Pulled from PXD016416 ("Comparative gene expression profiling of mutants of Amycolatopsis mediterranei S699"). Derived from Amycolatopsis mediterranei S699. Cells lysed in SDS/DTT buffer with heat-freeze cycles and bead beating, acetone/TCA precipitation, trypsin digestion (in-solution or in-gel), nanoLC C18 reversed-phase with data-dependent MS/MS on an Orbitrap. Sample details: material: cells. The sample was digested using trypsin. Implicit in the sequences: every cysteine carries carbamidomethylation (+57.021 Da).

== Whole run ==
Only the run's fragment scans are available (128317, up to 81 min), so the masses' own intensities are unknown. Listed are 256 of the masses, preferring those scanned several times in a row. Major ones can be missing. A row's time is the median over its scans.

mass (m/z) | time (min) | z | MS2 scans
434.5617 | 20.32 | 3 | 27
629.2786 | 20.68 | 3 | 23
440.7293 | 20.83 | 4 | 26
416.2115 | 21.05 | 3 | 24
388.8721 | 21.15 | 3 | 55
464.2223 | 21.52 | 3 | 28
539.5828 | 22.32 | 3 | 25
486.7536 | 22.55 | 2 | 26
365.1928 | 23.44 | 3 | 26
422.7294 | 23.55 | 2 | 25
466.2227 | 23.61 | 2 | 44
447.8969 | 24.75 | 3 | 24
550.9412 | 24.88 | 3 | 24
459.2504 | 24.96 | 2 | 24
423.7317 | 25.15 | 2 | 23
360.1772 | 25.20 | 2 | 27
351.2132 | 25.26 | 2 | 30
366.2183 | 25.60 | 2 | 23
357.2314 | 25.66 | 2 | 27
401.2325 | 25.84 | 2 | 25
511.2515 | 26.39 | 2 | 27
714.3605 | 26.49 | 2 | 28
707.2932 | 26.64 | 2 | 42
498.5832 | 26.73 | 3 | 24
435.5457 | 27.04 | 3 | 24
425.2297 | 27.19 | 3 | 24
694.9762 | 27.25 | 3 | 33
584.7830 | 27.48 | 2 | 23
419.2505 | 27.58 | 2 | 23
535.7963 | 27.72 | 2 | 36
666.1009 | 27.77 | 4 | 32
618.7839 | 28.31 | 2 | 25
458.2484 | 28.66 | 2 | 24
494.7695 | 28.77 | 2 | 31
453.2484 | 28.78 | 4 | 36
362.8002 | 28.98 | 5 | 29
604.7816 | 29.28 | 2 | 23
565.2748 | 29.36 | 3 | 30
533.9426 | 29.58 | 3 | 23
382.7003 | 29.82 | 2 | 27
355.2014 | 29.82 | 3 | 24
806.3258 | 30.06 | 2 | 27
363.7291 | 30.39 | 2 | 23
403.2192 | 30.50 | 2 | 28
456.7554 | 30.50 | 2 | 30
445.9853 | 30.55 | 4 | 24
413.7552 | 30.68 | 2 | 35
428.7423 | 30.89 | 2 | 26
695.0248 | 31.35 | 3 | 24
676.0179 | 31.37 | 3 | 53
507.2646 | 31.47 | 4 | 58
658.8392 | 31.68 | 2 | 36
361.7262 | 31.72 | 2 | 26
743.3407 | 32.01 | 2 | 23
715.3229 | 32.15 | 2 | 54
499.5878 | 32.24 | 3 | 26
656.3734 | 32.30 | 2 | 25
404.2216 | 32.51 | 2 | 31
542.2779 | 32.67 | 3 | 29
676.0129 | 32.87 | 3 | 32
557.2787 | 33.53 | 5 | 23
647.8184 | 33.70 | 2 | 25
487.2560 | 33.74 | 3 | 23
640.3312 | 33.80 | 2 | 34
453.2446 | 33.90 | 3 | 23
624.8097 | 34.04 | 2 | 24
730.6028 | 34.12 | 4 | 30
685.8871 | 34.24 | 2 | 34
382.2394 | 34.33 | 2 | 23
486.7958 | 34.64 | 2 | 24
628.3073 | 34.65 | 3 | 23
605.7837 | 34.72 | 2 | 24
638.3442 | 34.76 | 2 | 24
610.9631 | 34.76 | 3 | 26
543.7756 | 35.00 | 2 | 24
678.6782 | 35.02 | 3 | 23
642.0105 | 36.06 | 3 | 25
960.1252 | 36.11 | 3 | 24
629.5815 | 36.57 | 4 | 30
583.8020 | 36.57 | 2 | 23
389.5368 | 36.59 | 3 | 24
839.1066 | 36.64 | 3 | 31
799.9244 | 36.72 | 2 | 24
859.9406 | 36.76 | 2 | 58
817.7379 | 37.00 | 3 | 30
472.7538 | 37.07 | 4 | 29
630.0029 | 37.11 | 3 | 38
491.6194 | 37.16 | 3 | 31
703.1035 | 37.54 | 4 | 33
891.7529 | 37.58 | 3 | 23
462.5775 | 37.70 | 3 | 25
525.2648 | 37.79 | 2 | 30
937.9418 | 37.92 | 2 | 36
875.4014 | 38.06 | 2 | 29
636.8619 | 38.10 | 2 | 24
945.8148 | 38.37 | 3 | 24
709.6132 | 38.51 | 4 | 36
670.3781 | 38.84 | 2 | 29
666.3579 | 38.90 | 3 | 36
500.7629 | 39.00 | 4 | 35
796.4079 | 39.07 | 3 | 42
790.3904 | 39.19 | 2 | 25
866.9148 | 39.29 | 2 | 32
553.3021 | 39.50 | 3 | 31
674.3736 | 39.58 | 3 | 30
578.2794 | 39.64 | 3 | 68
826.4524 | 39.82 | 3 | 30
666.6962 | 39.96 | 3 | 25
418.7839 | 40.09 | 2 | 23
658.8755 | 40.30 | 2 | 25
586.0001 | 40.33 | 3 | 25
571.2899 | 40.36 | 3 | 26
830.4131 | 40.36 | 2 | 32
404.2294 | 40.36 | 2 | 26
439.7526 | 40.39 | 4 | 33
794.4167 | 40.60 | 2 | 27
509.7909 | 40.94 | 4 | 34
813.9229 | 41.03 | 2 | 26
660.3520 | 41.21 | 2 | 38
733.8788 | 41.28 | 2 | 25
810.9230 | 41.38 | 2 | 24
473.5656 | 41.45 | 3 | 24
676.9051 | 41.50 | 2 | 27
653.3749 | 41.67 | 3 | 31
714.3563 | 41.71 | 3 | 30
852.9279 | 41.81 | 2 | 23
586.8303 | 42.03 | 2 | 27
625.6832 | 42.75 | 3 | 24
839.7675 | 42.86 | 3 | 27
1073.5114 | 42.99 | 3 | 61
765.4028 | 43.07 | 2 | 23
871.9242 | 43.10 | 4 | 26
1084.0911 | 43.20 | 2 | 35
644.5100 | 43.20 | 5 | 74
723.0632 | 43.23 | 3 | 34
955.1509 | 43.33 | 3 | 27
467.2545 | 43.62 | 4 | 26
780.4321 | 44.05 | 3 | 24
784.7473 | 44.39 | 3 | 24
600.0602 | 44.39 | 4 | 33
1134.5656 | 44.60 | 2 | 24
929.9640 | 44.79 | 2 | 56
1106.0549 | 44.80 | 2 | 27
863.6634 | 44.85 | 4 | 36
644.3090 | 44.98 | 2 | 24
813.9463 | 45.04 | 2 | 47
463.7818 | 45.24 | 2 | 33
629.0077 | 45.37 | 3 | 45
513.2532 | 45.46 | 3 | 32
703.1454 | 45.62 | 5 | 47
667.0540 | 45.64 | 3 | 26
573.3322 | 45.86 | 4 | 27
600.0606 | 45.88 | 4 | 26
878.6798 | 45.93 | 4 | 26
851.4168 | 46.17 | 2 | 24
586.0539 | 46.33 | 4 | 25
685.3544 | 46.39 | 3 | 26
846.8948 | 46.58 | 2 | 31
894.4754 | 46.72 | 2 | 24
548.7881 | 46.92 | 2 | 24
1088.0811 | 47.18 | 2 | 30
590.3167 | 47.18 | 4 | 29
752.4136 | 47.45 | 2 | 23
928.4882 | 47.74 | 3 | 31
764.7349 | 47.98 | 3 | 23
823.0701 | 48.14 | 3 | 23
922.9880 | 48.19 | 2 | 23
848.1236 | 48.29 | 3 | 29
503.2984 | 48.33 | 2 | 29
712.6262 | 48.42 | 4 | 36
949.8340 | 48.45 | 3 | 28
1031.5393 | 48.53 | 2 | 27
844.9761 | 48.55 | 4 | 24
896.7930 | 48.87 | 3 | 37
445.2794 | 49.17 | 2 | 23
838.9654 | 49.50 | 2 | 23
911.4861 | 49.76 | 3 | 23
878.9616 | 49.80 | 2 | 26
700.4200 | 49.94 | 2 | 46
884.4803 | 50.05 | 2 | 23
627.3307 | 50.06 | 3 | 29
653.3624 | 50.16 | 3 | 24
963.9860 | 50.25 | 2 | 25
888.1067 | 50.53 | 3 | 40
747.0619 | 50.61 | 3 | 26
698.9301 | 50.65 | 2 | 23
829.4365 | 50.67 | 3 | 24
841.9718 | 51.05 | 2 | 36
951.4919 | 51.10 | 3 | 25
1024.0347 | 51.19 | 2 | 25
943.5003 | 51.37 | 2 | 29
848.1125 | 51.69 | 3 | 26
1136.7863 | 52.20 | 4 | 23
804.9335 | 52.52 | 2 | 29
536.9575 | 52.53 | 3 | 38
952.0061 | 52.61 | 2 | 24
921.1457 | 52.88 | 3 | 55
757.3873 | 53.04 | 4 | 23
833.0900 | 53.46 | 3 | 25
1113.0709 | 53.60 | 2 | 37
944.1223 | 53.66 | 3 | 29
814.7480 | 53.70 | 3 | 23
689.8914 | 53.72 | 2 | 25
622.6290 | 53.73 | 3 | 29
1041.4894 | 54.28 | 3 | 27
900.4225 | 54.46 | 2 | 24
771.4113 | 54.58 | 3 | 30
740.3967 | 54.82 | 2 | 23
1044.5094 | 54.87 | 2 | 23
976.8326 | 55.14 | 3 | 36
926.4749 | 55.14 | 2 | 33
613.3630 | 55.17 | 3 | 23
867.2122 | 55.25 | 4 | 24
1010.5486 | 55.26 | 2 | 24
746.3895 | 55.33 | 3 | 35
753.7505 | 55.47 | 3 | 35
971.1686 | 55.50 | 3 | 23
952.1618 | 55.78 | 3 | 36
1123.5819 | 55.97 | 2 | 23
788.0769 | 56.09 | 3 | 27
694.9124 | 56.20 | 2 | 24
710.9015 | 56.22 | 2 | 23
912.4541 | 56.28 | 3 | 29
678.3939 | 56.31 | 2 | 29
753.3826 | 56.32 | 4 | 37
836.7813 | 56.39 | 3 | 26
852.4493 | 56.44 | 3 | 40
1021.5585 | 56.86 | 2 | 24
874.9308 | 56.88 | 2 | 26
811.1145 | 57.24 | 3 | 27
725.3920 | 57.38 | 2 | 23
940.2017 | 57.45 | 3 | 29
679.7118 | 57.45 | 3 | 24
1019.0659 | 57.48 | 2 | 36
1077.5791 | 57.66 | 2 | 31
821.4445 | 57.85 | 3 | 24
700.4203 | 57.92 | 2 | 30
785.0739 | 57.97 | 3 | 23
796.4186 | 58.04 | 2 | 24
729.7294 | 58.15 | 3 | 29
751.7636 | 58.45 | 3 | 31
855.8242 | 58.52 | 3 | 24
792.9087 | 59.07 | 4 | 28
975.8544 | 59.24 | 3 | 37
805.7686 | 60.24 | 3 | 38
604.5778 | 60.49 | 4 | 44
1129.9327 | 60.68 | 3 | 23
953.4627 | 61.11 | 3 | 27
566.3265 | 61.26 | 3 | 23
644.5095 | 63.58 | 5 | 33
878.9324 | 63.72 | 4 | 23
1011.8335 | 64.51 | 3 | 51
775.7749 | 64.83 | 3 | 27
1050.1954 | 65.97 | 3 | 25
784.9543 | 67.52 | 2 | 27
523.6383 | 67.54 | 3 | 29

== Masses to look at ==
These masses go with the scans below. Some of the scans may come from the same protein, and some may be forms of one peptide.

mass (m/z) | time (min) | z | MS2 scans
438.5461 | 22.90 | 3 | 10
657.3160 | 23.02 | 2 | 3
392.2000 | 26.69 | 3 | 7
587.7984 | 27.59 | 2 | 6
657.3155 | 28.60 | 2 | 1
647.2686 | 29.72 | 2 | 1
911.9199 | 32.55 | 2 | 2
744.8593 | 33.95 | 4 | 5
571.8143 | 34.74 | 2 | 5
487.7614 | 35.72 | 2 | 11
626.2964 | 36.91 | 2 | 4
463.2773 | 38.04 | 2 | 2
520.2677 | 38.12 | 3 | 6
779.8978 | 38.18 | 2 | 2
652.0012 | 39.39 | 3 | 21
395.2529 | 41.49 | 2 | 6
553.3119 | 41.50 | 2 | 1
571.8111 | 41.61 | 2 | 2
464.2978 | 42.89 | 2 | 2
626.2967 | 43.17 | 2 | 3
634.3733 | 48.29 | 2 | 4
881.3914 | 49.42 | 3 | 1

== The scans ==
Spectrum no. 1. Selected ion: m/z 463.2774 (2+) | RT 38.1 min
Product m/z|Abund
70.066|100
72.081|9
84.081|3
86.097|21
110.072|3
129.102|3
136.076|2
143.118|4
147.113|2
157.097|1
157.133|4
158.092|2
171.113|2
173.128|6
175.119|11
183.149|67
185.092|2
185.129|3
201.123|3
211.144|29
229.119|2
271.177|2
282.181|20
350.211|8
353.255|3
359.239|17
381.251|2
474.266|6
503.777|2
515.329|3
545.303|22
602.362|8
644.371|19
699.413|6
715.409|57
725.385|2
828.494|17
Putative IDs: {"PLAVADALR": "99%"}
Source protein: Phosphoribosylformylglycinamidine synthase subunit PurL (purL, A0A9R0UED3)
Fragment assignments:
m/z 175.119: y1 +R
m/z 359.239: y3 +AL
m/z 474.266: y4 +D
m/z 545.303: y5 +A
m/z 644.371: y6 +V
m/z 715.409: y7 +A
m/z 828.494: y8 +L
m/z 211.144: b2 +PL
m/z 282.181: b3 +A
m/z 381.251: b4 +V
m/z 158.092: y1-17
m/z 271.177: y2-17
m/z 183.149: a2
m/z 353.255: a4
m/z 143.118: internal AV-28
m/z 157.133: internal LA-28
m/z 171.113: internal AV
m/z 185.129: internal LA
m/z 70.066: immonium P
m/z 72.081: immonium V
m/z 86.097: immonium L/I

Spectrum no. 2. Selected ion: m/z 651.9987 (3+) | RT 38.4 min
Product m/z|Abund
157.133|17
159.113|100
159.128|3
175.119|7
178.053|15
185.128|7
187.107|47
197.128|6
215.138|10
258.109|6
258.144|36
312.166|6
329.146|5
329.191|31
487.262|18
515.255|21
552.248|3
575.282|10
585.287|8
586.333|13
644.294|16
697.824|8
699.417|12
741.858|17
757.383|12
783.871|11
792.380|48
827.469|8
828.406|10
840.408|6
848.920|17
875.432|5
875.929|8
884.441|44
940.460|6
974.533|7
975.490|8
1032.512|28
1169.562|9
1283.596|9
Putative IDs: {"SVAITAQNHGFALEGEPGR": "99%"}
Source protein: Carbamoyl phosphate synthase small chain (carA, A0A9R0NVA0)
Fragment assignments:
m/z 175.119: y1 +R
m/z 329.191: y3 +PG
m/z 515.255: y5 +GE
m/z 644.294: y6 +E
m/z 757.383: y7 +L
m/z 828.406: y8 +A
m/z 975.490: y9 +F
m/z 1032.512: y10 +G
m/z 1169.562: y11 +H
m/z 585.287: y11^2
m/z 1283.596: y12 +N
m/z 741.858: y14^2 +AQ
m/z 792.380: y15^2 +T
m/z 848.920: y16^2 +I
m/z 884.441: y17^2 +A
m/z 187.107: b2 +SV
m/z 258.144: b3 +A
m/z 312.166: y3-17
m/z 697.824: y13-17^2
m/z 783.871: y15-17^2
m/z 840.408: y16-17^2
m/z 875.432: y17-18^2
m/z 875.929: y17-17^2
m/z 159.113: a2
m/z 157.133: internal AI-28
m/z 185.128: internal AI
m/z 197.128: internal IT-18
m/z 215.138: internal IT

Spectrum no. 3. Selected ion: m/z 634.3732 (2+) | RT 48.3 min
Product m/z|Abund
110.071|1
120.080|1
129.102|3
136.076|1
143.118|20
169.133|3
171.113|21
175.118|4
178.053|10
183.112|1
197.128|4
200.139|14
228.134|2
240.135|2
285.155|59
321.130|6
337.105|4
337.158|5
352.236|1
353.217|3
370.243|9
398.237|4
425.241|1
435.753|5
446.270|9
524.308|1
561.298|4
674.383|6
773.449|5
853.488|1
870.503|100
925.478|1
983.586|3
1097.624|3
Putative IDs: {"GINIPVIDVATR": "99%"}
Source protein: Carbamoyl phosphate synthase small chain (carA, A0A9R0NVA0)
Fragment assignments:
m/z 175.118: y1 +R
m/z 446.270: y4 +VAT
m/z 561.298: y5 +D
m/z 674.383: y6 +I
m/z 773.449: y7 +V
m/z 870.503: y8 +P
m/z 435.753: y8^2
m/z 983.586: y9 +I
m/z 1097.624: y10 +N
m/z 171.113: b2 +GI
m/z 285.155: b3 +N
m/z 398.237: b4 +I
m/z 143.118: a2
m/z 370.243: a4
m/z 169.133: internal PV-28
m/z 197.128: internal PV
m/z 200.139: internal IN-28
m/z 228.134: internal IN
m/z 425.241: internal PVID
m/z 524.308: internal PVIDV

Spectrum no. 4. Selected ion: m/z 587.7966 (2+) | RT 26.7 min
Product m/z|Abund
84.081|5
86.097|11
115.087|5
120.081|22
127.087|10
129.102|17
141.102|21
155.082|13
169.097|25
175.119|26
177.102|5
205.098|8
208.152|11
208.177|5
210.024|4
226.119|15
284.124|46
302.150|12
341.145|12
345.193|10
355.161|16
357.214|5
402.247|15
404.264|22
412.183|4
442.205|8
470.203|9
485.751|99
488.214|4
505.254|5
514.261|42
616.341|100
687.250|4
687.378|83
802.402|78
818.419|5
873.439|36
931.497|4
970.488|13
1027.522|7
Putative IDs: {"FGPADAPDTKR": "99%"}
Source protein: Phosphoribosylformylglycinamidine synthase subunit PurL (purL, A0A9R0UED3)
Fragment assignments:
m/z 175.119: y1 +R
m/z 404.264: y3 +TK
m/z 616.341: y5 +PD
m/z 687.378: y6 +A
m/z 802.402: y7 +D
m/z 873.439: y8 +A
m/z 970.488: y9 +P
m/z 485.751: y9^2
m/z 1027.522: y10 +G
m/z 514.261: y10^2
m/z 205.098: b2 +FG
m/z 302.150: b3 +P
m/z 488.214: b5 +AD
m/z 505.254: y10-18^2
m/z 470.203: b5-18
m/z 177.102: a2
m/z 127.087: internal GP-28
m/z 141.102: internal PA-28
m/z 155.082: internal GP
m/z 169.097: internal PA
m/z 226.119: internal GPA
m/z 284.124: internal PAD
m/z 341.145: internal GPAD
m/z 355.161: internal PADA
m/z 84.081: immonium K-17
m/z 120.081: immonium F

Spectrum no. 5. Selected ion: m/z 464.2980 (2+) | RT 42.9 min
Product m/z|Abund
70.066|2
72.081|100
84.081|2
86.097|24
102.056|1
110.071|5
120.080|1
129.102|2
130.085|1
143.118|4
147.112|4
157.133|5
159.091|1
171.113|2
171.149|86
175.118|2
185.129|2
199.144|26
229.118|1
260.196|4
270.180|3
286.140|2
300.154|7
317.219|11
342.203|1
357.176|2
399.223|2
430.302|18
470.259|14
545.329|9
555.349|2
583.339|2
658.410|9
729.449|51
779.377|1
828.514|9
Putative IDs: {"VVALDLGIK": "99%"}
Source protein: Carbamoyl phosphate synthase small chain (carA, A0A9R0NVA0)
Fragment assignments:
m/z 147.112: y1 +K
m/z 260.196: y2 +I
m/z 317.219: y3 +G
m/z 430.302: y4 +L
m/z 545.329: y5 +D
m/z 658.410: y6 +L
m/z 729.449: y7 +A
m/z 828.514: y8 +V
m/z 199.144: b2 +VV
m/z 270.180: b3 +A
m/z 129.102: y1-18
m/z 130.085: y1-17
m/z 171.149: a2
m/z 143.118: internal VA-28
m/z 157.133: internal AL-28
m/z 171.113: internal VA
m/z 185.129: internal AL
m/z 229.118: internal LD
m/z 286.140: internal DLG
m/z 300.154: internal ALD
m/z 342.203: internal LDL
m/z 399.223: internal VALD
m/z 72.081: immonium V
m/z 84.081: immonium K-17
m/z 86.097: immonium L/I

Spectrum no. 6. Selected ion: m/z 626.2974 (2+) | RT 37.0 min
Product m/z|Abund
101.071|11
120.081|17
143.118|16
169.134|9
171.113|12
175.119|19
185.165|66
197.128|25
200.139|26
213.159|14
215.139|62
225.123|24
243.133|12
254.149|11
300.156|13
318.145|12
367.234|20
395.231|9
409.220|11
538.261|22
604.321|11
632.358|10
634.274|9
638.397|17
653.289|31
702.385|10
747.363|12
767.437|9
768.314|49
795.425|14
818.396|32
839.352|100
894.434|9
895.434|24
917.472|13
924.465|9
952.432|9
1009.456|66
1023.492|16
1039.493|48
Putative IDs: {"ELGLADDEYAR": "99%"}
Source protein: Phosphoribosylformylglycinamidine synthase subunit PurL (purL, A0A9R0UED3)
Fragment assignments:
m/z 175.119: y1 +R
m/z 409.220: y3 +YA
m/z 538.261: y4 +E
m/z 653.289: y5 +D
m/z 768.314: y6 +D
m/z 839.352: y7 +A
m/z 952.432: y8 +L
m/z 1009.456: y9 +G
m/z 243.133: b2 +EL
m/z 300.156: b3 +G
m/z 318.145: y5-18^2
m/z 225.123: b2-18
m/z 395.231: b4-18
m/z 215.139: a2
m/z 143.118: internal LG-28
m/z 171.113: internal LG
Apparently also in the isolation window: VIDEYTEAALK (2+, m/z 626.33): b2 213.159, y6 632.358, y7 795.425, y8 924.465, y9 1039.493

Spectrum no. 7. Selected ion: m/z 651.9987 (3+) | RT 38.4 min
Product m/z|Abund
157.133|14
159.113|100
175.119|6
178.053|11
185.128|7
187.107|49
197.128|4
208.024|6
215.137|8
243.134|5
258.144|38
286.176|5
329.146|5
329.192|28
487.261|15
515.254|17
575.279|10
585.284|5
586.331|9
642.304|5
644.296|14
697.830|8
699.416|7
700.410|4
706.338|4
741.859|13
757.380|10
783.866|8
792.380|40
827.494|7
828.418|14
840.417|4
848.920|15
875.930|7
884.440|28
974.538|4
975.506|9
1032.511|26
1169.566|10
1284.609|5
The same precursor as scan 2 and at about the same time. Recurring here: scan 2's y8, y10, y11, y11^2, y14^2, y15^2, y16^2 and y17^2.
Putative IDs: {"SVAITAQNHGFALEGEPGR": "99%"}
Source protein: Carbamoyl phosphate synthase small chain (carA, A0A9R0NVA0)
Fragment assignments:
m/z 175.119: y1 +R
m/z 329.192: y3 +PG
m/z 515.254: y5 +GE
m/z 644.296: y6 +E
m/z 757.380: y7 +L
m/z 828.418: y8 +A
m/z 1032.511: y10 +GF
m/z 1169.566: y11 +H
m/z 585.284: y11^2
m/z 642.304: y12^2 +N
m/z 706.338: y13^2 +Q
m/z 741.859: y14^2 +A
m/z 792.380: y15^2 +T
m/z 848.920: y16^2 +I
m/z 884.440: y17^2 +A
m/z 187.107: b2 +SV
m/z 258.144: b3 +A
m/z 697.830: y13-17^2
m/z 783.866: y15-17^2
m/z 840.417: y16-17^2
m/z 875.930: y17-17^2
m/z 159.113: a2
m/z 157.133: internal AI-28
m/z 185.128: internal AI
m/z 197.128: internal IT-18
m/z 215.137: internal IT
m/z 243.134: internal LE
m/z 286.176: internal AIT

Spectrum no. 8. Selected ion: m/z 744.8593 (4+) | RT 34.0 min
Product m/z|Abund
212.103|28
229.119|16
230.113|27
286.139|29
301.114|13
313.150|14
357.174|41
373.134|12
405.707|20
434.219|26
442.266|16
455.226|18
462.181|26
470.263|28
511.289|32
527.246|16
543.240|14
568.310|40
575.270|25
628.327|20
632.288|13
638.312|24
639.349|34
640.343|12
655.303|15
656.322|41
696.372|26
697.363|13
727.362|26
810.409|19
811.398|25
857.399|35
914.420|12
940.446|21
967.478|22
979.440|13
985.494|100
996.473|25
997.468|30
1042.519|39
Putative IDs: no reliable match

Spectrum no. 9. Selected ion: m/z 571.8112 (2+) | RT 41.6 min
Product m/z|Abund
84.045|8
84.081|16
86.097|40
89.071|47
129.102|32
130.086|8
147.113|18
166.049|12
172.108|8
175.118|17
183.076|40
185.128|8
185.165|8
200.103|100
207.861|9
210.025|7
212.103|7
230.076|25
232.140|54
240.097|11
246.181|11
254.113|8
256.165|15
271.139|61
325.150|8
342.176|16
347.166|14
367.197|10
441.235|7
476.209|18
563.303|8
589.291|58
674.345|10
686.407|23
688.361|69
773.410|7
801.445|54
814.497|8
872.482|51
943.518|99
Putative IDs: {"AQAALVLEDGR": "99%"}
Source protein: Carbamoyl phosphate synthase small chain (carA, A0A9R0NVA0)
Fragment assignments:
m/z 175.118: y1 +R
m/z 232.140: y2 +G
m/z 347.166: y3 +D
m/z 476.209: y4 +E
m/z 589.291: y5 +L
m/z 688.361: y6 +V
m/z 801.445: y7 +L
m/z 872.482: y8 +A
m/z 943.518: y9 +A
m/z 200.103: b2 +AQ
m/z 271.139: b3 +A
m/z 342.176: b4 +A
m/z 183.076: b2-17
m/z 254.113: b3-17
m/z 325.150: b4-17
m/z 172.108: a2
m/z 185.128: internal AL
m/z 256.165: internal AAL
m/z 84.045: immonium E-18
m/z 86.097: immonium L/I

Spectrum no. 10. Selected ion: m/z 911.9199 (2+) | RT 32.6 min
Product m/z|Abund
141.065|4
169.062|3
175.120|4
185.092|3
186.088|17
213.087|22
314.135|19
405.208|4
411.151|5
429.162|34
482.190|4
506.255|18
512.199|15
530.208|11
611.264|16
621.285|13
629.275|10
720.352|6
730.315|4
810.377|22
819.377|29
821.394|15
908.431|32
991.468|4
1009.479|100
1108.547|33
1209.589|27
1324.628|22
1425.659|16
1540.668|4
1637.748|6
Putative IDs: {"ANPDTDTVTSTVDTTER": "99%"}
Source protein: Phosphoribosylformylglycinamidine synthase subunit PurL (purL, A0A9R0UED3)
Fragment assignments:
m/z 175.120: y1 +R
m/z 405.208: y3 +TE
m/z 506.255: y4 +T
m/z 621.285: y5 +D
m/z 720.352: y6 +V
m/z 821.394: y7 +T
m/z 908.431: y8 +S
m/z 1009.479: y9 +T
m/z 1108.547: y10 +V
m/z 1209.589: y11 +T
m/z 1324.628: y12 +D
m/z 1425.659: y13 +T
m/z 1540.668: y14 +D
m/z 1637.748: y15 +P
m/z 819.377: y15^2
m/z 186.088: b2 +AN
m/z 991.468: y9-18
m/z 810.377: y15-18^2
m/z 169.062: b2-17
m/z 482.190: b5-17
m/z 185.092: internal PD-28
m/z 213.087: internal PD
m/z 314.135: internal PDT
m/z 429.162: internal PDTD
m/z 530.208: internal PDTDT
m/z 629.275: internal PDTDTV

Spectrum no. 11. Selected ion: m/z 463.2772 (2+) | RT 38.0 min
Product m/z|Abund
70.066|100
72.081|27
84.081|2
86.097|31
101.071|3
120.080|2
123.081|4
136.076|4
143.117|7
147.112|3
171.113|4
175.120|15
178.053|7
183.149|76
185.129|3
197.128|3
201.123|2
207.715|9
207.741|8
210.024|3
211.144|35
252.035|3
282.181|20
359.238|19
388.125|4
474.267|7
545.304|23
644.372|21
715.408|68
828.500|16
Same precursor as scan 1 and at about the same time. The peaks in common include that scan's b3, y1, y3, y4, y5, y6, y7 and y8.
Putative IDs: {"PLAVADALR": "99%"}
Source protein: Phosphoribosylformylglycinamidine synthase subunit PurL (purL, A0A9R0UED3)
Fragment assignments:
m/z 175.120: y1 +R
m/z 359.238: y3 +AL
m/z 474.267: y4 +D
m/z 545.304: y5 +A
m/z 644.372: y6 +V
m/z 715.408: y7 +A
m/z 828.500: y8 +L
m/z 211.144: b2 +PL
m/z 282.181: b3 +A
m/z 183.149: a2
m/z 143.117: internal AV-28
m/z 171.113: internal AV
m/z 185.129: internal LA
m/z 70.066: immonium P
m/z 72.081: immonium V
m/z 86.097: immonium L/I

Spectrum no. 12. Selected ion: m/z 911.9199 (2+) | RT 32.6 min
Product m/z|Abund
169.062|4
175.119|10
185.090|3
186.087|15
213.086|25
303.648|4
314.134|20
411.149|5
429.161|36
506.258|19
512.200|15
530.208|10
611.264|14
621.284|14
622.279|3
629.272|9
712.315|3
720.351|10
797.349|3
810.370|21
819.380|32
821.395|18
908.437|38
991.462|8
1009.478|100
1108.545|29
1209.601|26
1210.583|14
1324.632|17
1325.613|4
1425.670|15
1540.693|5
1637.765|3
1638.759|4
Same precursor as scan 10 and at about the same time. Shared peaks include that scan's y9, y10, y11, y12, y13, y14, y15 and y15^2.
Putative IDs: {"ANPDTDTVTSTVDTTER": "99%"}
Source protein: Phosphoribosylformylglycinamidine synthase subunit PurL (purL, A0A9R0UED3)
Fragment assignments:
m/z 175.119: y1 +R
m/z 506.258: y4 +TTE
m/z 621.284: y5 +D
m/z 720.351: y6 +V
m/z 821.395: y7 +T
m/z 908.437: y8 +S
m/z 1009.478: y9 +T
m/z 1108.545: y10 +V
m/z 1209.601: y11 +T
m/z 1324.632: y12 +D
m/z 1425.670: y13 +T
m/z 1540.693: y14 +D
m/z 1637.765: y15 +P
m/z 819.380: y15^2
m/z 186.087: b2 +AN
m/z 991.462: y9-18
m/z 810.370: y15-18^2
m/z 169.062: b2-17
m/z 185.090: internal PD-28
m/z 213.086: internal PD
m/z 314.134: internal PDT
m/z 429.161: internal PDTD
m/z 530.208: internal PDTDT
m/z 1638.759: y15 13C

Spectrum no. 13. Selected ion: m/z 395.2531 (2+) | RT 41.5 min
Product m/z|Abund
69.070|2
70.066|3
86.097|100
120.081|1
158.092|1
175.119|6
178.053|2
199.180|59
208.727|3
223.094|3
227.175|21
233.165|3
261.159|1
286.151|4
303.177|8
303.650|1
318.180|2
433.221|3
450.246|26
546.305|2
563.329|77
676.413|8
Putative IDs: {"IILFGAR": "99%"}
Source protein: Phosphoribosylformylglycinamidine synthase subunit PurL (purL, A0A9R0UED3)
Fragment assignments:
m/z 175.119: y1 +R
m/z 303.177: y3 +GA
m/z 450.246: y4 +F
m/z 563.329: y5 +L
m/z 676.413: y6 +I
m/z 227.175: b2 +II
m/z 158.092: y1-17
m/z 286.151: y3-17
m/z 433.221: y4-17
m/z 546.305: y5-17
m/z 199.180: a2
m/z 233.165: internal LF-28
m/z 261.159: internal LF
m/z 318.180: internal LFG
m/z 86.097: immonium L/I
m/z 120.081: immonium F

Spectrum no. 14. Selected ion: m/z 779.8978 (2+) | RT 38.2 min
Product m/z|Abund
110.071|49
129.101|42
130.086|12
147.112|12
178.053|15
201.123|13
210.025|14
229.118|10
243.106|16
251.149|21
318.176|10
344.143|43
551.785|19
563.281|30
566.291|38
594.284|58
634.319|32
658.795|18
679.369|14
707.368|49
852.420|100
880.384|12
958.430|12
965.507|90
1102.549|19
Putative IDs: {"VEDLHLAFASGTGNK": "99%"}
Source protein: Phosphoribosylformylglycinamidine synthase subunit PurL (purL, A0A9R0UED3)
Fragment assignments:
m/z 147.112: y1 +K
m/z 318.176: y3 +GN
m/z 563.281: y6 +SGT
m/z 634.319: y7 +A
m/z 852.420: y9 +AF
m/z 965.507: y10 +L
m/z 1102.549: y11 +H
m/z 551.785: y11^2
m/z 229.118: b2 +VE
m/z 344.143: b3 +D
m/z 594.284: b5 +LH
m/z 707.368: b6 +L
m/z 129.101: y1-18
m/z 130.086: y1-17
m/z 201.123: a2
m/z 566.291: a5
m/z 251.149: internal LH
m/z 110.071: immonium H

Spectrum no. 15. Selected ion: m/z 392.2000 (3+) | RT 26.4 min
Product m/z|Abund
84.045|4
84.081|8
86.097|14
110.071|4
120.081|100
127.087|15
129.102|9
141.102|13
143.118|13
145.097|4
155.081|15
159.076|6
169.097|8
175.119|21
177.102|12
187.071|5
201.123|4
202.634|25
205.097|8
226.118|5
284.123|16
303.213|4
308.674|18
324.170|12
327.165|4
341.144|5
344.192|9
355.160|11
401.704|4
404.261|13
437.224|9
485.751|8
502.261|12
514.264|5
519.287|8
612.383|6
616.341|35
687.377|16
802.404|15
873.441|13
The same neutral mass as scan 4, in a different charge state and at about the same time. The peaks in common include scan 4's y1, y3, y5, y6, y7, y8, y9^2 and y10^2.
Putative IDs: {"FGPADAPDTKR": "99%"}
Source protein: Phosphoribosylformylglycinamidine synthase subunit PurL (purL, A0A9R0UED3)
Fragment assignments:
m/z 175.119: y1 +R
m/z 303.213: y2 +K
m/z 404.261: y3 +T
m/z 202.634: y3^2
m/z 519.287: y4 +D
m/z 616.341: y5 +P
m/z 308.674: y5^2
m/z 687.377: y6 +A
m/z 344.192: y6^2
m/z 802.404: y7 +D
m/z 401.704: y7^2
m/z 873.441: y8 +A
m/z 437.224: y8^2
m/z 485.751: y9^2 +P
m/z 324.170: y9^3
m/z 514.264: y10^2 +G
m/z 205.097: b2 +FG
m/z 502.261: y4-17
m/z 177.102: a2
m/z 127.087: internal GP-28
m/z 141.102: internal PA-28
m/z 155.081: internal GP
m/z 159.076: internal AD-28
m/z 169.097: internal PA
m/z 187.071: internal AD
m/z 226.118: internal GPA
m/z 284.123: internal PAD
m/z 341.144: internal GPAD
m/z 355.160: internal PADA
m/z 84.081: immonium K-17
m/z 120.081: immonium F

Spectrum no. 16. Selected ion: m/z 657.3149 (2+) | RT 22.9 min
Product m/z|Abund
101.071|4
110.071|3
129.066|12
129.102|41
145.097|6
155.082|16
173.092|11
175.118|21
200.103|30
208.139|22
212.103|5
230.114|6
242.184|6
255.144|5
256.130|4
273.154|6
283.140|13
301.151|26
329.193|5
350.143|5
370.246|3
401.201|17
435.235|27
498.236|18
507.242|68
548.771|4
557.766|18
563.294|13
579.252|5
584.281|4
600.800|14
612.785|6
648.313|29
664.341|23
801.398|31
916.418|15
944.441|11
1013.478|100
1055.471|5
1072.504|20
Putative IDs: {"AGATPDHTQPYR": "99%"}
Source protein: Phosphoribosylformylglycinamidine synthase subunit PurL (purL, A0A9R0UED3)
Fragment assignments:
m/z 175.118: y1 +R
m/z 435.235: y3 +PY
m/z 563.294: y4 +Q
m/z 664.341: y5 +T
m/z 801.398: y6 +H
m/z 401.201: y6^2
m/z 916.418: y7 +D
m/z 1013.478: y8 +P
m/z 507.242: y8^2
m/z 557.766: y9^2 +T
m/z 129.066: b2 +AG
m/z 200.103: b3 +A
m/z 301.151: b4 +T
m/z 498.236: y8-18^2
m/z 584.281: y10-18^2
m/z 612.785: y11-18^2
m/z 283.140: b4-18
m/z 101.071: a2
m/z 273.154: a4
m/z 648.313: precursor-18^2
m/z 145.097: internal AT-28
m/z 155.082: internal AT-18
m/z 173.092: internal AT
m/z 212.103: internal TQ-18
m/z 230.114: internal TQ
m/z 350.143: internal PDH
m/z 579.252: internal PDHTQ
m/z 110.071: immonium H
Apparently also in the isolation window: LKQGDTVENGPR (2+, m/z 657.34): b2 242.184, y3 329.193, b3 370.246, y9 944.441, y10 1072.504

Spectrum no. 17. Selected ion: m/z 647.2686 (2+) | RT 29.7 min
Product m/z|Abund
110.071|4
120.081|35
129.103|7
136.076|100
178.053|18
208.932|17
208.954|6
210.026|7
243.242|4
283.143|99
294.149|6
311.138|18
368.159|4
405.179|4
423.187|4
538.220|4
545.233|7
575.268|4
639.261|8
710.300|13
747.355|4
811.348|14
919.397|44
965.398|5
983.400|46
Putative IDs: {"YFGDTATDEM[+15.9949]K": "99%"}
Source protein: Phosphoribosylformylglycinamidine synthase subunit PurL (purL, A0A9R0UED3)
Fragment assignments:
m/z 294.149: y2 +M[+15.9949]K
m/z 423.187: y3 +E
m/z 538.220: y4 +D
m/z 639.261: y5 +T
m/z 710.300: y6 +A
m/z 811.348: y7 +T
m/z 983.400: y9 +GD
m/z 311.138: b2 +YF
m/z 368.159: b3 +G
m/z 129.103: y1-18
m/z 405.179: y3-18
m/z 575.268: y5-64
m/z 747.355: y7-64
m/z 919.397: y9-64
m/z 965.398: y9-18
m/z 283.143: a2
m/z 120.081: immonium F
m/z 136.076: immonium Y

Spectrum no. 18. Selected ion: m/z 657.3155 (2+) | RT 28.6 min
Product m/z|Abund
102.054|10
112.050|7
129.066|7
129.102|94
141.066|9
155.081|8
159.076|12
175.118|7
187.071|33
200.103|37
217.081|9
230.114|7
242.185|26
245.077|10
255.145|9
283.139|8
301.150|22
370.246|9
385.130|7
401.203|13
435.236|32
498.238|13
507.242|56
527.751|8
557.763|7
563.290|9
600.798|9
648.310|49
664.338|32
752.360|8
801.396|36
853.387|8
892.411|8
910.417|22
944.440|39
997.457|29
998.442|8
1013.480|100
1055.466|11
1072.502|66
The same precursor as scan 16, but 6 min later. The peaks in common include that scan's y3, y4, y5, y6, y6^2, y8, y8^2 and y9^2.
Putative IDs: {"AGATPDHTQPYR": "99%"}
Source protein: Phosphoribosylformylglycinamidine synthase subunit PurL (purL, A0A9R0UED3)
Fragment assignments:
m/z 175.118: y1 +R
m/z 435.236: y3 +PY
m/z 563.290: y4 +Q
m/z 664.338: y5 +T
m/z 801.396: y6 +H
m/z 401.203: y6^2
m/z 1013.480: y8 +PD
m/z 507.242: y8^2
m/z 557.763: y9^2 +T
m/z 129.066: b2 +AG
m/z 200.103: b3 +A
m/z 301.150: b4 +T
m/z 498.238: y8-18^2
m/z 283.139: b4-18
m/z 648.310: precursor-18^2
m/z 230.114: internal TQ

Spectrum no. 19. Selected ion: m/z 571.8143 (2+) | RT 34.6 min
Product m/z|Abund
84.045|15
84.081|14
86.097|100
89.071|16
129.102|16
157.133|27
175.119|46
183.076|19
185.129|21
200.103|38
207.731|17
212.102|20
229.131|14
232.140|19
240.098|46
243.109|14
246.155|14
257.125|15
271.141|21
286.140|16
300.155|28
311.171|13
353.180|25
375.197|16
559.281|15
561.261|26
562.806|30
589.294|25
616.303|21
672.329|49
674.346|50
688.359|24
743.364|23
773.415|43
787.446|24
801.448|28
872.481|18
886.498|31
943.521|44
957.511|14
Same precursor as scan 9, but 7 min earlier. Shared peaks include that scan's b3, y1, y2, y5, y6, y7, y8 and y9.
Putative IDs: {"AQAALVLEDGR": "99%"}
Source protein: Carbamoyl phosphate synthase small chain (carA, A0A9R0NVA0)
Fragment assignments:
m/z 175.119: y1 +R
m/z 232.140: y2 +G
m/z 589.294: y5 +LED
m/z 688.359: y6 +V
m/z 801.448: y7 +L
m/z 872.481: y8 +A
m/z 943.521: y9 +A
m/z 200.103: b2 +AQ
m/z 271.141: b3 +A
m/z 183.076: b2-17
m/z 562.806: precursor-18^2
m/z 157.133: internal AL-28
m/z 185.129: internal AL
m/z 84.045: immonium E-18
m/z 86.097: immonium L/I

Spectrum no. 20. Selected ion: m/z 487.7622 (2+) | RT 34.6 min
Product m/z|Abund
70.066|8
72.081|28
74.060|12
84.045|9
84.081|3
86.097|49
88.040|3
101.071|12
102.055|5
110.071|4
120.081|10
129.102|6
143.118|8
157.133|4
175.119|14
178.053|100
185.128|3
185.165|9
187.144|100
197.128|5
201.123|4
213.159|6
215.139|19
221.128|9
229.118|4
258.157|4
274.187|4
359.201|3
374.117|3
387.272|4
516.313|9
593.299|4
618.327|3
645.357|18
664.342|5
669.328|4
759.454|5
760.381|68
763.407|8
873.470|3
Putative IDs: {"TLDEELVR": "99%"}
Source protein: Carbamoyl phosphate synthase small chain (carA, A0A9R0NVA0)
Fragment assignments:
m/z 175.119: y1 +R
m/z 274.187: y2 +V
m/z 387.272: y3 +L
m/z 516.313: y4 +E
m/z 645.357: y5 +E
m/z 760.381: y6 +D
m/z 873.470: y7 +L
m/z 215.139: b2 +TL
m/z 197.128: b2-18
m/z 74.060: a1
m/z 187.144: a2
m/z 185.165: internal LV-28
m/z 201.123: internal LD-28
m/z 213.159: internal LV
m/z 229.118: internal LD
m/z 374.117: internal DEE
m/z 72.081: immonium V
m/z 84.045: immonium E-18
m/z 86.097: immonium L/I
m/z 88.040: immonium D
m/z 102.055: immonium E

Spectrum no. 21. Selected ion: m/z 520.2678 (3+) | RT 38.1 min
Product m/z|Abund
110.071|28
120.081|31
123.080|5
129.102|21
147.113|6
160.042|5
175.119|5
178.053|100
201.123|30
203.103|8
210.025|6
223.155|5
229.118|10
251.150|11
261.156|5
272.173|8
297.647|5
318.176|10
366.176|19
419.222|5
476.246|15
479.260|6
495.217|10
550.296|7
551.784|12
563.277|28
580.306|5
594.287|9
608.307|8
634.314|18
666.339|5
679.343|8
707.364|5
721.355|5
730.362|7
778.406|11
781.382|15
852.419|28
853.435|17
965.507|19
Same neutral mass as scan 14, in a different charge state and at about the same time. Recurring here: that scan's b5, y1, y3, y6, y7, y9, y10 and y11^2.
Putative IDs: {"VEDLHLAFASGTGNK": "99%"}
Source protein: Phosphoribosylformylglycinamidine synthase subunit PurL (purL, A0A9R0UED3)
Fragment assignments:
m/z 147.113: y1 +K
m/z 261.156: y2 +N
m/z 318.176: y3 +G
m/z 419.222: y4 +T
m/z 476.246: y5 +G
m/z 563.277: y6 +S
m/z 634.314: y7 +A
m/z 781.382: y8 +F
m/z 852.419: y9 +A
m/z 965.507: y10 +L
m/z 551.784: y11^2 +H
m/z 730.362: y14^2 +EDL
m/z 229.118: b2 +VE
m/z 594.287: b5 +DLH
m/z 297.647: b5^2
m/z 778.406: b7 +LA
m/z 129.102: y1-18
m/z 721.355: y14-18^2
m/z 201.123: a2
m/z 223.155: internal LH-28
m/z 251.150: internal LH
m/z 366.176: internal DLH
m/z 479.260: internal DLHL
m/z 495.217: internal EDLH
m/z 110.071: immonium H
m/z 120.081: immonium F

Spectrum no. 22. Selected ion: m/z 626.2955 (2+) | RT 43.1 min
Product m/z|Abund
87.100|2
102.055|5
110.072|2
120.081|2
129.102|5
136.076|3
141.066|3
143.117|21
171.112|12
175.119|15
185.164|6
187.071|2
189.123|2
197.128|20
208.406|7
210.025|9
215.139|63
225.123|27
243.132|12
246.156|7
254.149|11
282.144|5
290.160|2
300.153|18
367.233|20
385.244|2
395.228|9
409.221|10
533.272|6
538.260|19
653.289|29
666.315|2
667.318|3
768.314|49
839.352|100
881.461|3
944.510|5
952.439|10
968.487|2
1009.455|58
The same precursor as scan 6, but 6 min later. Shared peaks include that scan's y1, y3, y4, y5, y6, y7, y8 and y9.
Putative IDs: {"ELGLADDEYAR": "99%"}
Source protein: Phosphoribosylformylglycinamidine synthase subunit PurL (purL, A0A9R0UED3)
Fragment assignments:
m/z 175.119: y1 +R
m/z 246.156: y2 +A
m/z 409.221: y3 +Y
m/z 538.260: y4 +E
m/z 653.289: y5 +D
m/z 768.314: y6 +D
m/z 839.352: y7 +A
m/z 952.439: y8 +L
m/z 1009.455: y9 +G
m/z 243.132: b2 +EL
m/z 300.153: b3 +G
m/z 225.123: b2-18
m/z 282.144: b3-18
m/z 395.228: b4-18
m/z 102.055: a1
m/z 215.139: a2
m/z 143.117: internal LG-28
m/z 171.112: internal LG
m/z 187.071: internal AD
m/z 136.076: immonium Y

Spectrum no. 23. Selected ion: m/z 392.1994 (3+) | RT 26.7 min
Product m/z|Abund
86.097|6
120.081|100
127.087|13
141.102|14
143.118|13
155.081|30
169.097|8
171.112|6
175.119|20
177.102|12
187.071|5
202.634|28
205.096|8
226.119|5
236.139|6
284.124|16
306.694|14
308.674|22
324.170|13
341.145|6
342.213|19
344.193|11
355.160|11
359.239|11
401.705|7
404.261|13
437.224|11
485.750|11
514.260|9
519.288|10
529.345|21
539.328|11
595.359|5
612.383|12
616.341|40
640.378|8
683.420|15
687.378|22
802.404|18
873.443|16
The same precursor as scan 15 and at about the same time. The peaks in common include scan 15's y6^2, y7, y7^2, y8, y8^2, y9^2, y9^3 and y10^2.
Putative IDs: {"FGPADAPDTKR": "99%"}
Source protein: Phosphoribosylformylglycinamidine synthase subunit PurL (purL, A0A9R0UED3)
Fragment assignments:
m/z 175.119: y1 +R
m/z 404.261: y3 +TK
m/z 202.634: y3^2
m/z 519.288: y4 +D
m/z 616.341: y5 +P
m/z 308.674: y5^2
m/z 687.378: y6 +A
m/z 344.193: y6^2
m/z 802.404: y7 +D
m/z 401.705: y7^2
m/z 873.443: y8 +A
m/z 437.224: y8^2
m/z 485.750: y9^2 +P
m/z 324.170: y9^3
m/z 514.260: y10^2 +G
m/z 205.096: b2 +FG
m/z 177.102: a2
m/z 127.087: internal GP-28
m/z 141.102: internal PA-28
m/z 155.081: internal GP
m/z 169.097: internal PA
m/z 187.071: internal AD
m/z 226.119: internal GPA
m/z 284.124: internal PAD
m/z 341.145: internal GPAD
m/z 355.160: internal PADA
m/z 120.081: immonium F

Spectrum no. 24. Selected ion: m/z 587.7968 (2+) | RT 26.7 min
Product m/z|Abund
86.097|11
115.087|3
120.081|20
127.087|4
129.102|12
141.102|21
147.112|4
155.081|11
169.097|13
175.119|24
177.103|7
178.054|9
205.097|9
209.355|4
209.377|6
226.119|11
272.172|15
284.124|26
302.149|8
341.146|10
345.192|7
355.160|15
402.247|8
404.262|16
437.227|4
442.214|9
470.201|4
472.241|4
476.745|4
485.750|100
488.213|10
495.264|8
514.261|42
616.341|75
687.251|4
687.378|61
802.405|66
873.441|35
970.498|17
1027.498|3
Same precursor as scan 4 and at about the same time. Shared peaks include scan 4's y3, y5, y6, y7, y8, y9, y9^2 and y10^2.
Putative IDs: {"FGPADAPDTKR": "99%"}
Source protein: Phosphoribosylformylglycinamidine synthase subunit PurL (purL, A0A9R0UED3)
Fragment assignments:
m/z 175.119: y1 +R
m/z 404.262: y3 +TK
m/z 616.341: y5 +PD
m/z 687.378: y6 +A
m/z 802.405: y7 +D
m/z 873.441: y8 +A
m/z 437.227: y8^2
m/z 970.498: y9 +P
m/z 485.750: y9^2
m/z 514.261: y10^2 +G
m/z 205.097: b2 +FG
m/z 302.149: b3 +P
m/z 488.213: b5 +AD
m/z 476.745: y9-18^2
m/z 470.201: b5-18
m/z 177.103: a2
m/z 127.087: internal GP-28
m/z 141.102: internal PA-28
m/z 155.081: internal GP
m/z 169.097: internal PA
m/z 226.119: internal GPA
m/z 284.124: internal PAD
m/z 341.146: internal GPAD
m/z 355.160: internal PADA
m/z 120.081: immonium F

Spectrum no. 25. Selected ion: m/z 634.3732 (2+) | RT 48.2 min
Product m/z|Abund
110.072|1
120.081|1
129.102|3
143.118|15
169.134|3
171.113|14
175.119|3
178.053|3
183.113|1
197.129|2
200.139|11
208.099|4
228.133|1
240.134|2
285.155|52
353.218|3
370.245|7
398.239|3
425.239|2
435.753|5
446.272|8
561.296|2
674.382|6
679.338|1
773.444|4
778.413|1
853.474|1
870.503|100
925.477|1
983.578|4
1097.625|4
The same precursor as scan 3 and at about the same time. Recurring here: scan 3's y4, y5, y6, y7, y8, y8^2, y9 and y10.
Putative IDs: {"GINIPVIDVATR": "99%"}
Source protein: Carbamoyl phosphate synthase small chain (carA, A0A9R0NVA0)
Fragment assignments:
m/z 175.119: y1 +R
m/z 446.272: y4 +VAT
m/z 561.296: y5 +D
m/z 674.382: y6 +I
m/z 773.444: y7 +V
m/z 870.503: y8 +P
m/z 435.753: y8^2
m/z 983.578: y9 +I
m/z 1097.625: y10 +N
m/z 171.113: b2 +GI
m/z 285.155: b3 +N
m/z 398.239: b4 +I
m/z 853.474: y8-17
m/z 143.118: a2
m/z 370.245: a4
m/z 169.134: internal PV-28
m/z 197.129: internal PV
m/z 200.139: internal IN-28
m/z 228.133: internal IN
m/z 425.239: internal PVID

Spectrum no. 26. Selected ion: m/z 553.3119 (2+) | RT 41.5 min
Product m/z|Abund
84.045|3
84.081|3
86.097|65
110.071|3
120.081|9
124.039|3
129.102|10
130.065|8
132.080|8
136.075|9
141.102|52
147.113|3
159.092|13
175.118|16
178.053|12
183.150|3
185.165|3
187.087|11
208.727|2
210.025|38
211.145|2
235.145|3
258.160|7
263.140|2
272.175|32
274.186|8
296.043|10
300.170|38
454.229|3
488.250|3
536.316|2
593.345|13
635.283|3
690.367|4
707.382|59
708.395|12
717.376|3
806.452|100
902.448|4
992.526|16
Putative IDs: {"IWVNGYVVR": "99%"}
Source protein: Carbamoyl phosphate synthase small chain (carA, A0A9R0NVA0)
Fragment assignments:
m/z 175.118: y1 +R
m/z 274.186: y2 +V
m/z 536.316: y4 +YV
m/z 593.345: y5 +G
m/z 707.382: y6 +N
m/z 806.452: y7 +V
m/z 992.526: y8 +W
m/z 300.170: b2 +IW
m/z 488.250: y8-17^2
m/z 272.175: a2
m/z 235.145: internal YV-28
m/z 263.140: internal YV
m/z 86.097: immonium L/I
m/z 136.075: immonium Y
m/z 159.092: immonium W

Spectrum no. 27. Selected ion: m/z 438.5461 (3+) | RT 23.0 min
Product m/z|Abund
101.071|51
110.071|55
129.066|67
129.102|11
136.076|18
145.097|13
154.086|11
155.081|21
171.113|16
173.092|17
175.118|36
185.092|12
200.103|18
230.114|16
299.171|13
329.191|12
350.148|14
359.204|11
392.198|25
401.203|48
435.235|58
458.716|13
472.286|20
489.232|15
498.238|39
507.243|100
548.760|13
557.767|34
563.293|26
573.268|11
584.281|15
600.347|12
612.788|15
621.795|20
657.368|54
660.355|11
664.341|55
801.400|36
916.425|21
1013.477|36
The same neutral mass as scan 18, in a different charge state, but 6 min earlier. Shared peaks include scan 18's y3, y4, y5, y6, y6^2, y8, y8^2 and y9^2.
Putative IDs: {"AGATPDHTQPYR": "99%"}
Source protein: Phosphoribosylformylglycinamidine synthase subunit PurL (purL, A0A9R0UED3)
Fragment assignments:
m/z 175.118: y1 +R
m/z 435.235: y3 +PY
m/z 563.293: y4 +Q
m/z 664.341: y5 +T
m/z 801.400: y6 +H
m/z 401.203: y6^2
m/z 916.425: y7 +D
m/z 458.716: y7^2
m/z 1013.477: y8 +P
m/z 507.243: y8^2
m/z 557.767: y9^2 +T
m/z 621.795: y11^2 +GA
m/z 129.066: b2 +AG
m/z 200.103: b3 +A
m/z 392.198: y6-18^2
m/z 498.238: y8-18^2
m/z 548.760: y9-18^2
m/z 584.281: y10-18^2
m/z 612.788: y11-18^2
m/z 101.071: a2
m/z 145.097: internal AT-28
m/z 155.081: internal AT-18
m/z 173.092: internal AT
m/z 230.114: internal TQ
m/z 350.148: internal PDH
m/z 110.071: immonium H
m/z 136.076: immonium Y

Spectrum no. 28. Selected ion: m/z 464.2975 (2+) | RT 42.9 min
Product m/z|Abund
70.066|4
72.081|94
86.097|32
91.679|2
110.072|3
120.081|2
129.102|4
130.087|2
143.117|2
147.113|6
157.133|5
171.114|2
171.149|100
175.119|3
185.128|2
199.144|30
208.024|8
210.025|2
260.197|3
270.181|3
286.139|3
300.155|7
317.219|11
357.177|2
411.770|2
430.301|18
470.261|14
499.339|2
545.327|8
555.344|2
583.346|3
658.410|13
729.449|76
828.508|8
Same precursor as scan 5 and at about the same time. The peaks in common include scan 5's y1, y2, y3, y4, y5, y6, y7 and y8.
Putative IDs: {"VVALDLGIK": "99%"}
Source protein: Carbamoyl phosphate synthase small chain (carA, A0A9R0NVA0)
Fragment assignments:
m/z 147.113: y1 +K
m/z 260.197: y2 +I
m/z 317.219: y3 +G
m/z 430.301: y4 +L
m/z 545.327: y5 +D
m/z 658.410: y6 +L
m/z 729.449: y7 +A
m/z 828.508: y8 +V
m/z 199.144: b2 +VV
m/z 270.181: b3 +A
m/z 129.102: y1-18
m/z 130.087: y1-17
m/z 171.149: a2
m/z 143.117: internal VA-28
m/z 157.133: internal AL-28
m/z 171.114: internal VA
m/z 185.128: internal AL
m/z 286.139: internal DLG
m/z 300.155: internal ALD
m/z 72.081: immonium V
m/z 86.097: immonium L/I

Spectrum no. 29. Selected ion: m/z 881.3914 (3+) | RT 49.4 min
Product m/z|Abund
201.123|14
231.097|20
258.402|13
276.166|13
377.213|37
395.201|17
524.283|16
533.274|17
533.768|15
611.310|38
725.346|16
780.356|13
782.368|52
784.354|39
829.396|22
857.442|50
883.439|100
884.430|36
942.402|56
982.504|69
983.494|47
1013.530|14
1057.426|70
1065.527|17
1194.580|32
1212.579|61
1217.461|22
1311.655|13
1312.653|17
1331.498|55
Putative IDs: {"SGIHPEYVVTEVNCDCGNSFTTR": "99%"}
Source protein: Large ribosomal subunit protein bL31 (rpmE, A0A9R0P528)
Fragment assignments:
m/z 276.166: y2 +TR
m/z 377.213: y3 +T
m/z 524.283: y4 +F
m/z 611.310: y5 +S
m/z 725.346: y6 +N
m/z 782.368: y7 +G
m/z 942.402: y8 +C
m/z 1057.426: y9 +D
m/z 1217.461: y10 +C
m/z 1331.498: y11 +N
m/z 395.201: b4
m/z 784.354: b7 +PEY
m/z 883.439: b8 +V
m/z 982.504: b9 +V
m/z 1212.579: b11 +TE
m/z 1311.655: b12 +V
m/z 1065.527: b10-18
m/z 533.274: b10-18^2
m/z 1194.580: b11-18
m/z 201.123: internal VT
m/z 231.097: internal TE
m/z 1312.653: b12 13C

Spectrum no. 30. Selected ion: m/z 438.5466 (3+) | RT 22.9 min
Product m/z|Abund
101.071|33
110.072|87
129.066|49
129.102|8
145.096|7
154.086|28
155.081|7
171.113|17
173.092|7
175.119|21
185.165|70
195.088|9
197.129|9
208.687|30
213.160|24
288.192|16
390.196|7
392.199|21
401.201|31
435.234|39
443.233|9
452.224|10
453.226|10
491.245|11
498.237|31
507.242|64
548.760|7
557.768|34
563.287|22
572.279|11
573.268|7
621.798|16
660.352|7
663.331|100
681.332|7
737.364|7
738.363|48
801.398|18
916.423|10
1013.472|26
The same precursor as scan 27 and at about the same time. The peaks in common include that scan's y4, y6, y6^2, y7, y8, y8^2, y9^2 and y11^2.
Putative IDs: {"AGATPDHTQPYR": "99%"}
Source protein: Phosphoribosylformylglycinamidine synthase subunit PurL (purL, A0A9R0UED3)
Fragment assignments:
m/z 175.119: y1 +R
m/z 435.234: y3 +PY
m/z 563.287: y4 +Q
m/z 801.398: y6 +HT
m/z 401.201: y6^2
m/z 916.423: y7 +D
m/z 1013.472: y8 +P
m/z 507.242: y8^2
m/z 557.768: y9^2 +T
m/z 621.798: y11^2 +GA
m/z 129.066: b2 +AG
m/z 392.199: y6-18^2
m/z 498.237: y8-18^2
m/z 548.760: y9-18^2
m/z 101.071: a2
m/z 145.096: internal AT-28
m/z 155.081: internal AT-18
m/z 173.092: internal AT
m/z 110.072: immonium H

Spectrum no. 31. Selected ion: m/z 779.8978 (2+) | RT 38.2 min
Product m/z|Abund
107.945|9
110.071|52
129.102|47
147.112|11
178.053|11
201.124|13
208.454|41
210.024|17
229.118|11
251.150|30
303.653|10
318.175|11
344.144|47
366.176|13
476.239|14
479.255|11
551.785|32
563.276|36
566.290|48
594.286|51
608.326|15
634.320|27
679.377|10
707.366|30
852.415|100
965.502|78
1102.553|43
Same precursor as scan 14 and at about the same time. Recurring here: that scan's y1, y3, y6, y7, y9, y10, y11 and y11^2.
Putative IDs: {"VEDLHLAFASGTGNK": "99%"}
Source protein: Phosphoribosylformylglycinamidine synthase subunit PurL (purL, A0A9R0UED3)
Fragment assignments:
m/z 147.112: y1 +K
m/z 318.175: y3 +GN
m/z 476.239: y5 +GT
m/z 563.276: y6 +S
m/z 634.320: y7 +A
m/z 852.415: y9 +AF
m/z 965.502: y10 +L
m/z 1102.553: y11 +H
m/z 551.785: y11^2
m/z 608.326: y12^2 +L
m/z 229.118: b2 +VE
m/z 344.144: b3 +D
m/z 594.286: b5 +LH
m/z 707.366: b6 +L
m/z 129.102: y1-18
m/z 201.124: a2
m/z 566.290: a5
m/z 679.377: a6
m/z 251.150: internal LH
m/z 366.176: internal DLH
m/z 110.071: immonium H

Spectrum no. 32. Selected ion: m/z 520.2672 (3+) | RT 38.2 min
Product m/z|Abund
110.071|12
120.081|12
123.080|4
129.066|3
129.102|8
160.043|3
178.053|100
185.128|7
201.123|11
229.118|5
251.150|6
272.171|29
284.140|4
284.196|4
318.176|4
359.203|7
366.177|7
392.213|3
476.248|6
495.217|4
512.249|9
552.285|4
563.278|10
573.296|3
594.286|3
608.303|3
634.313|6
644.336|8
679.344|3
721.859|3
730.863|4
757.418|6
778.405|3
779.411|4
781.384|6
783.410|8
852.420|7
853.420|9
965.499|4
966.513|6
The same neutral mass as scan 14, at another charge and at about the same time. The peaks in common include that scan's b2, b5, y3, y6, y7, y9 and y10.
Putative IDs: {"VEDLHLAFASGTGNK": "99%"}
Source protein: Phosphoribosylformylglycinamidine synthase subunit PurL (purL, A0A9R0UED3)
Fragment assignments:
m/z 318.176: y3 +GNK
m/z 476.248: y5 +GT
m/z 563.278: y6 +S
m/z 634.313: y7 +A
m/z 781.384: y8 +F
m/z 852.420: y9 +A
m/z 965.499: y10 +L
m/z 229.118: b2 +VE
m/z 594.286: b5 +DLH
m/z 778.405: b7 +LA
m/z 129.102: y1-18
m/z 201.123: a2
m/z 366.177: internal DLH
m/z 495.217: internal EDLH
m/z 110.071: immonium H
m/z 120.081: immonium F

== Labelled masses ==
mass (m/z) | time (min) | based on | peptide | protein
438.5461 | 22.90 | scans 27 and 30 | AGATPDHTQPYR | purL
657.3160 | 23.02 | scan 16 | AGATPDHTQPYR | purL
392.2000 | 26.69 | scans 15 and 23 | FGPADAPDTKR | purL
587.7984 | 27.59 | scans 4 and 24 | FGPADAPDTKR | purL
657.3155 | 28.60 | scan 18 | AGATPDHTQPYR | purL
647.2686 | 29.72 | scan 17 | YFGDTATDEM[+15.9949]K | purL
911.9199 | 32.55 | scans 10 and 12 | ANPDTDTVTSTVDTTER | purL
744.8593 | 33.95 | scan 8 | unknown | -
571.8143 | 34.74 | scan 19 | AQAALVLEDGR | carA
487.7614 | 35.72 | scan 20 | TLDEELVR | carA
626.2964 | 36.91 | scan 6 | ELGLADDEYAR | purL
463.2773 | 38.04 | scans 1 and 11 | PLAVADALR | purL
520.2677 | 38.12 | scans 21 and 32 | VEDLHLAFASGTGNK | purL
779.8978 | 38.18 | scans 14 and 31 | VEDLHLAFASGTGNK | purL
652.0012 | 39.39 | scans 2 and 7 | SVAITAQNHGFALEGEPGR | carA
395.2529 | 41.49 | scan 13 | IILFGAR | purL
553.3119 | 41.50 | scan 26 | IWVNGYVVR | carA
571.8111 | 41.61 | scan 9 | AQAALVLEDGR | carA
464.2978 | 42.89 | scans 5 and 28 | VVALDLGIK | carA
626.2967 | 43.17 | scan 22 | ELGLADDEYAR | purL
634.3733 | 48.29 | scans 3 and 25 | GINIPVIDVATR | carA
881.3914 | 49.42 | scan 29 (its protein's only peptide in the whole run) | SGIHPEYVVTEVNCDCGNSFTTR | rpmE (rests on one peptide)

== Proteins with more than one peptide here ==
- Scans 1, 4, 6, 10, 11, 12, 13, 14, 15, 16, 17, 18, 21, 22, 23, 24, 27, 30, 31 and 32: 8 peptides of Phosphoribosylformylglycinamidine synthase subunit PurL (purL, A0A9R0UED3). These scans cover residues 2-41, 77-87, 146-165 and 212-233 of its 768 residues.
- Scans 2, 3, 5, 7, 9, 19, 20, 25, 26 and 28: 6 peptides of Carbamoyl phosphate synthase small chain (carA, A0A9R0NVA0). These scans cover residues 5-15, 77-85, 99-106, 183-191 and 281-311 of its 373 residues.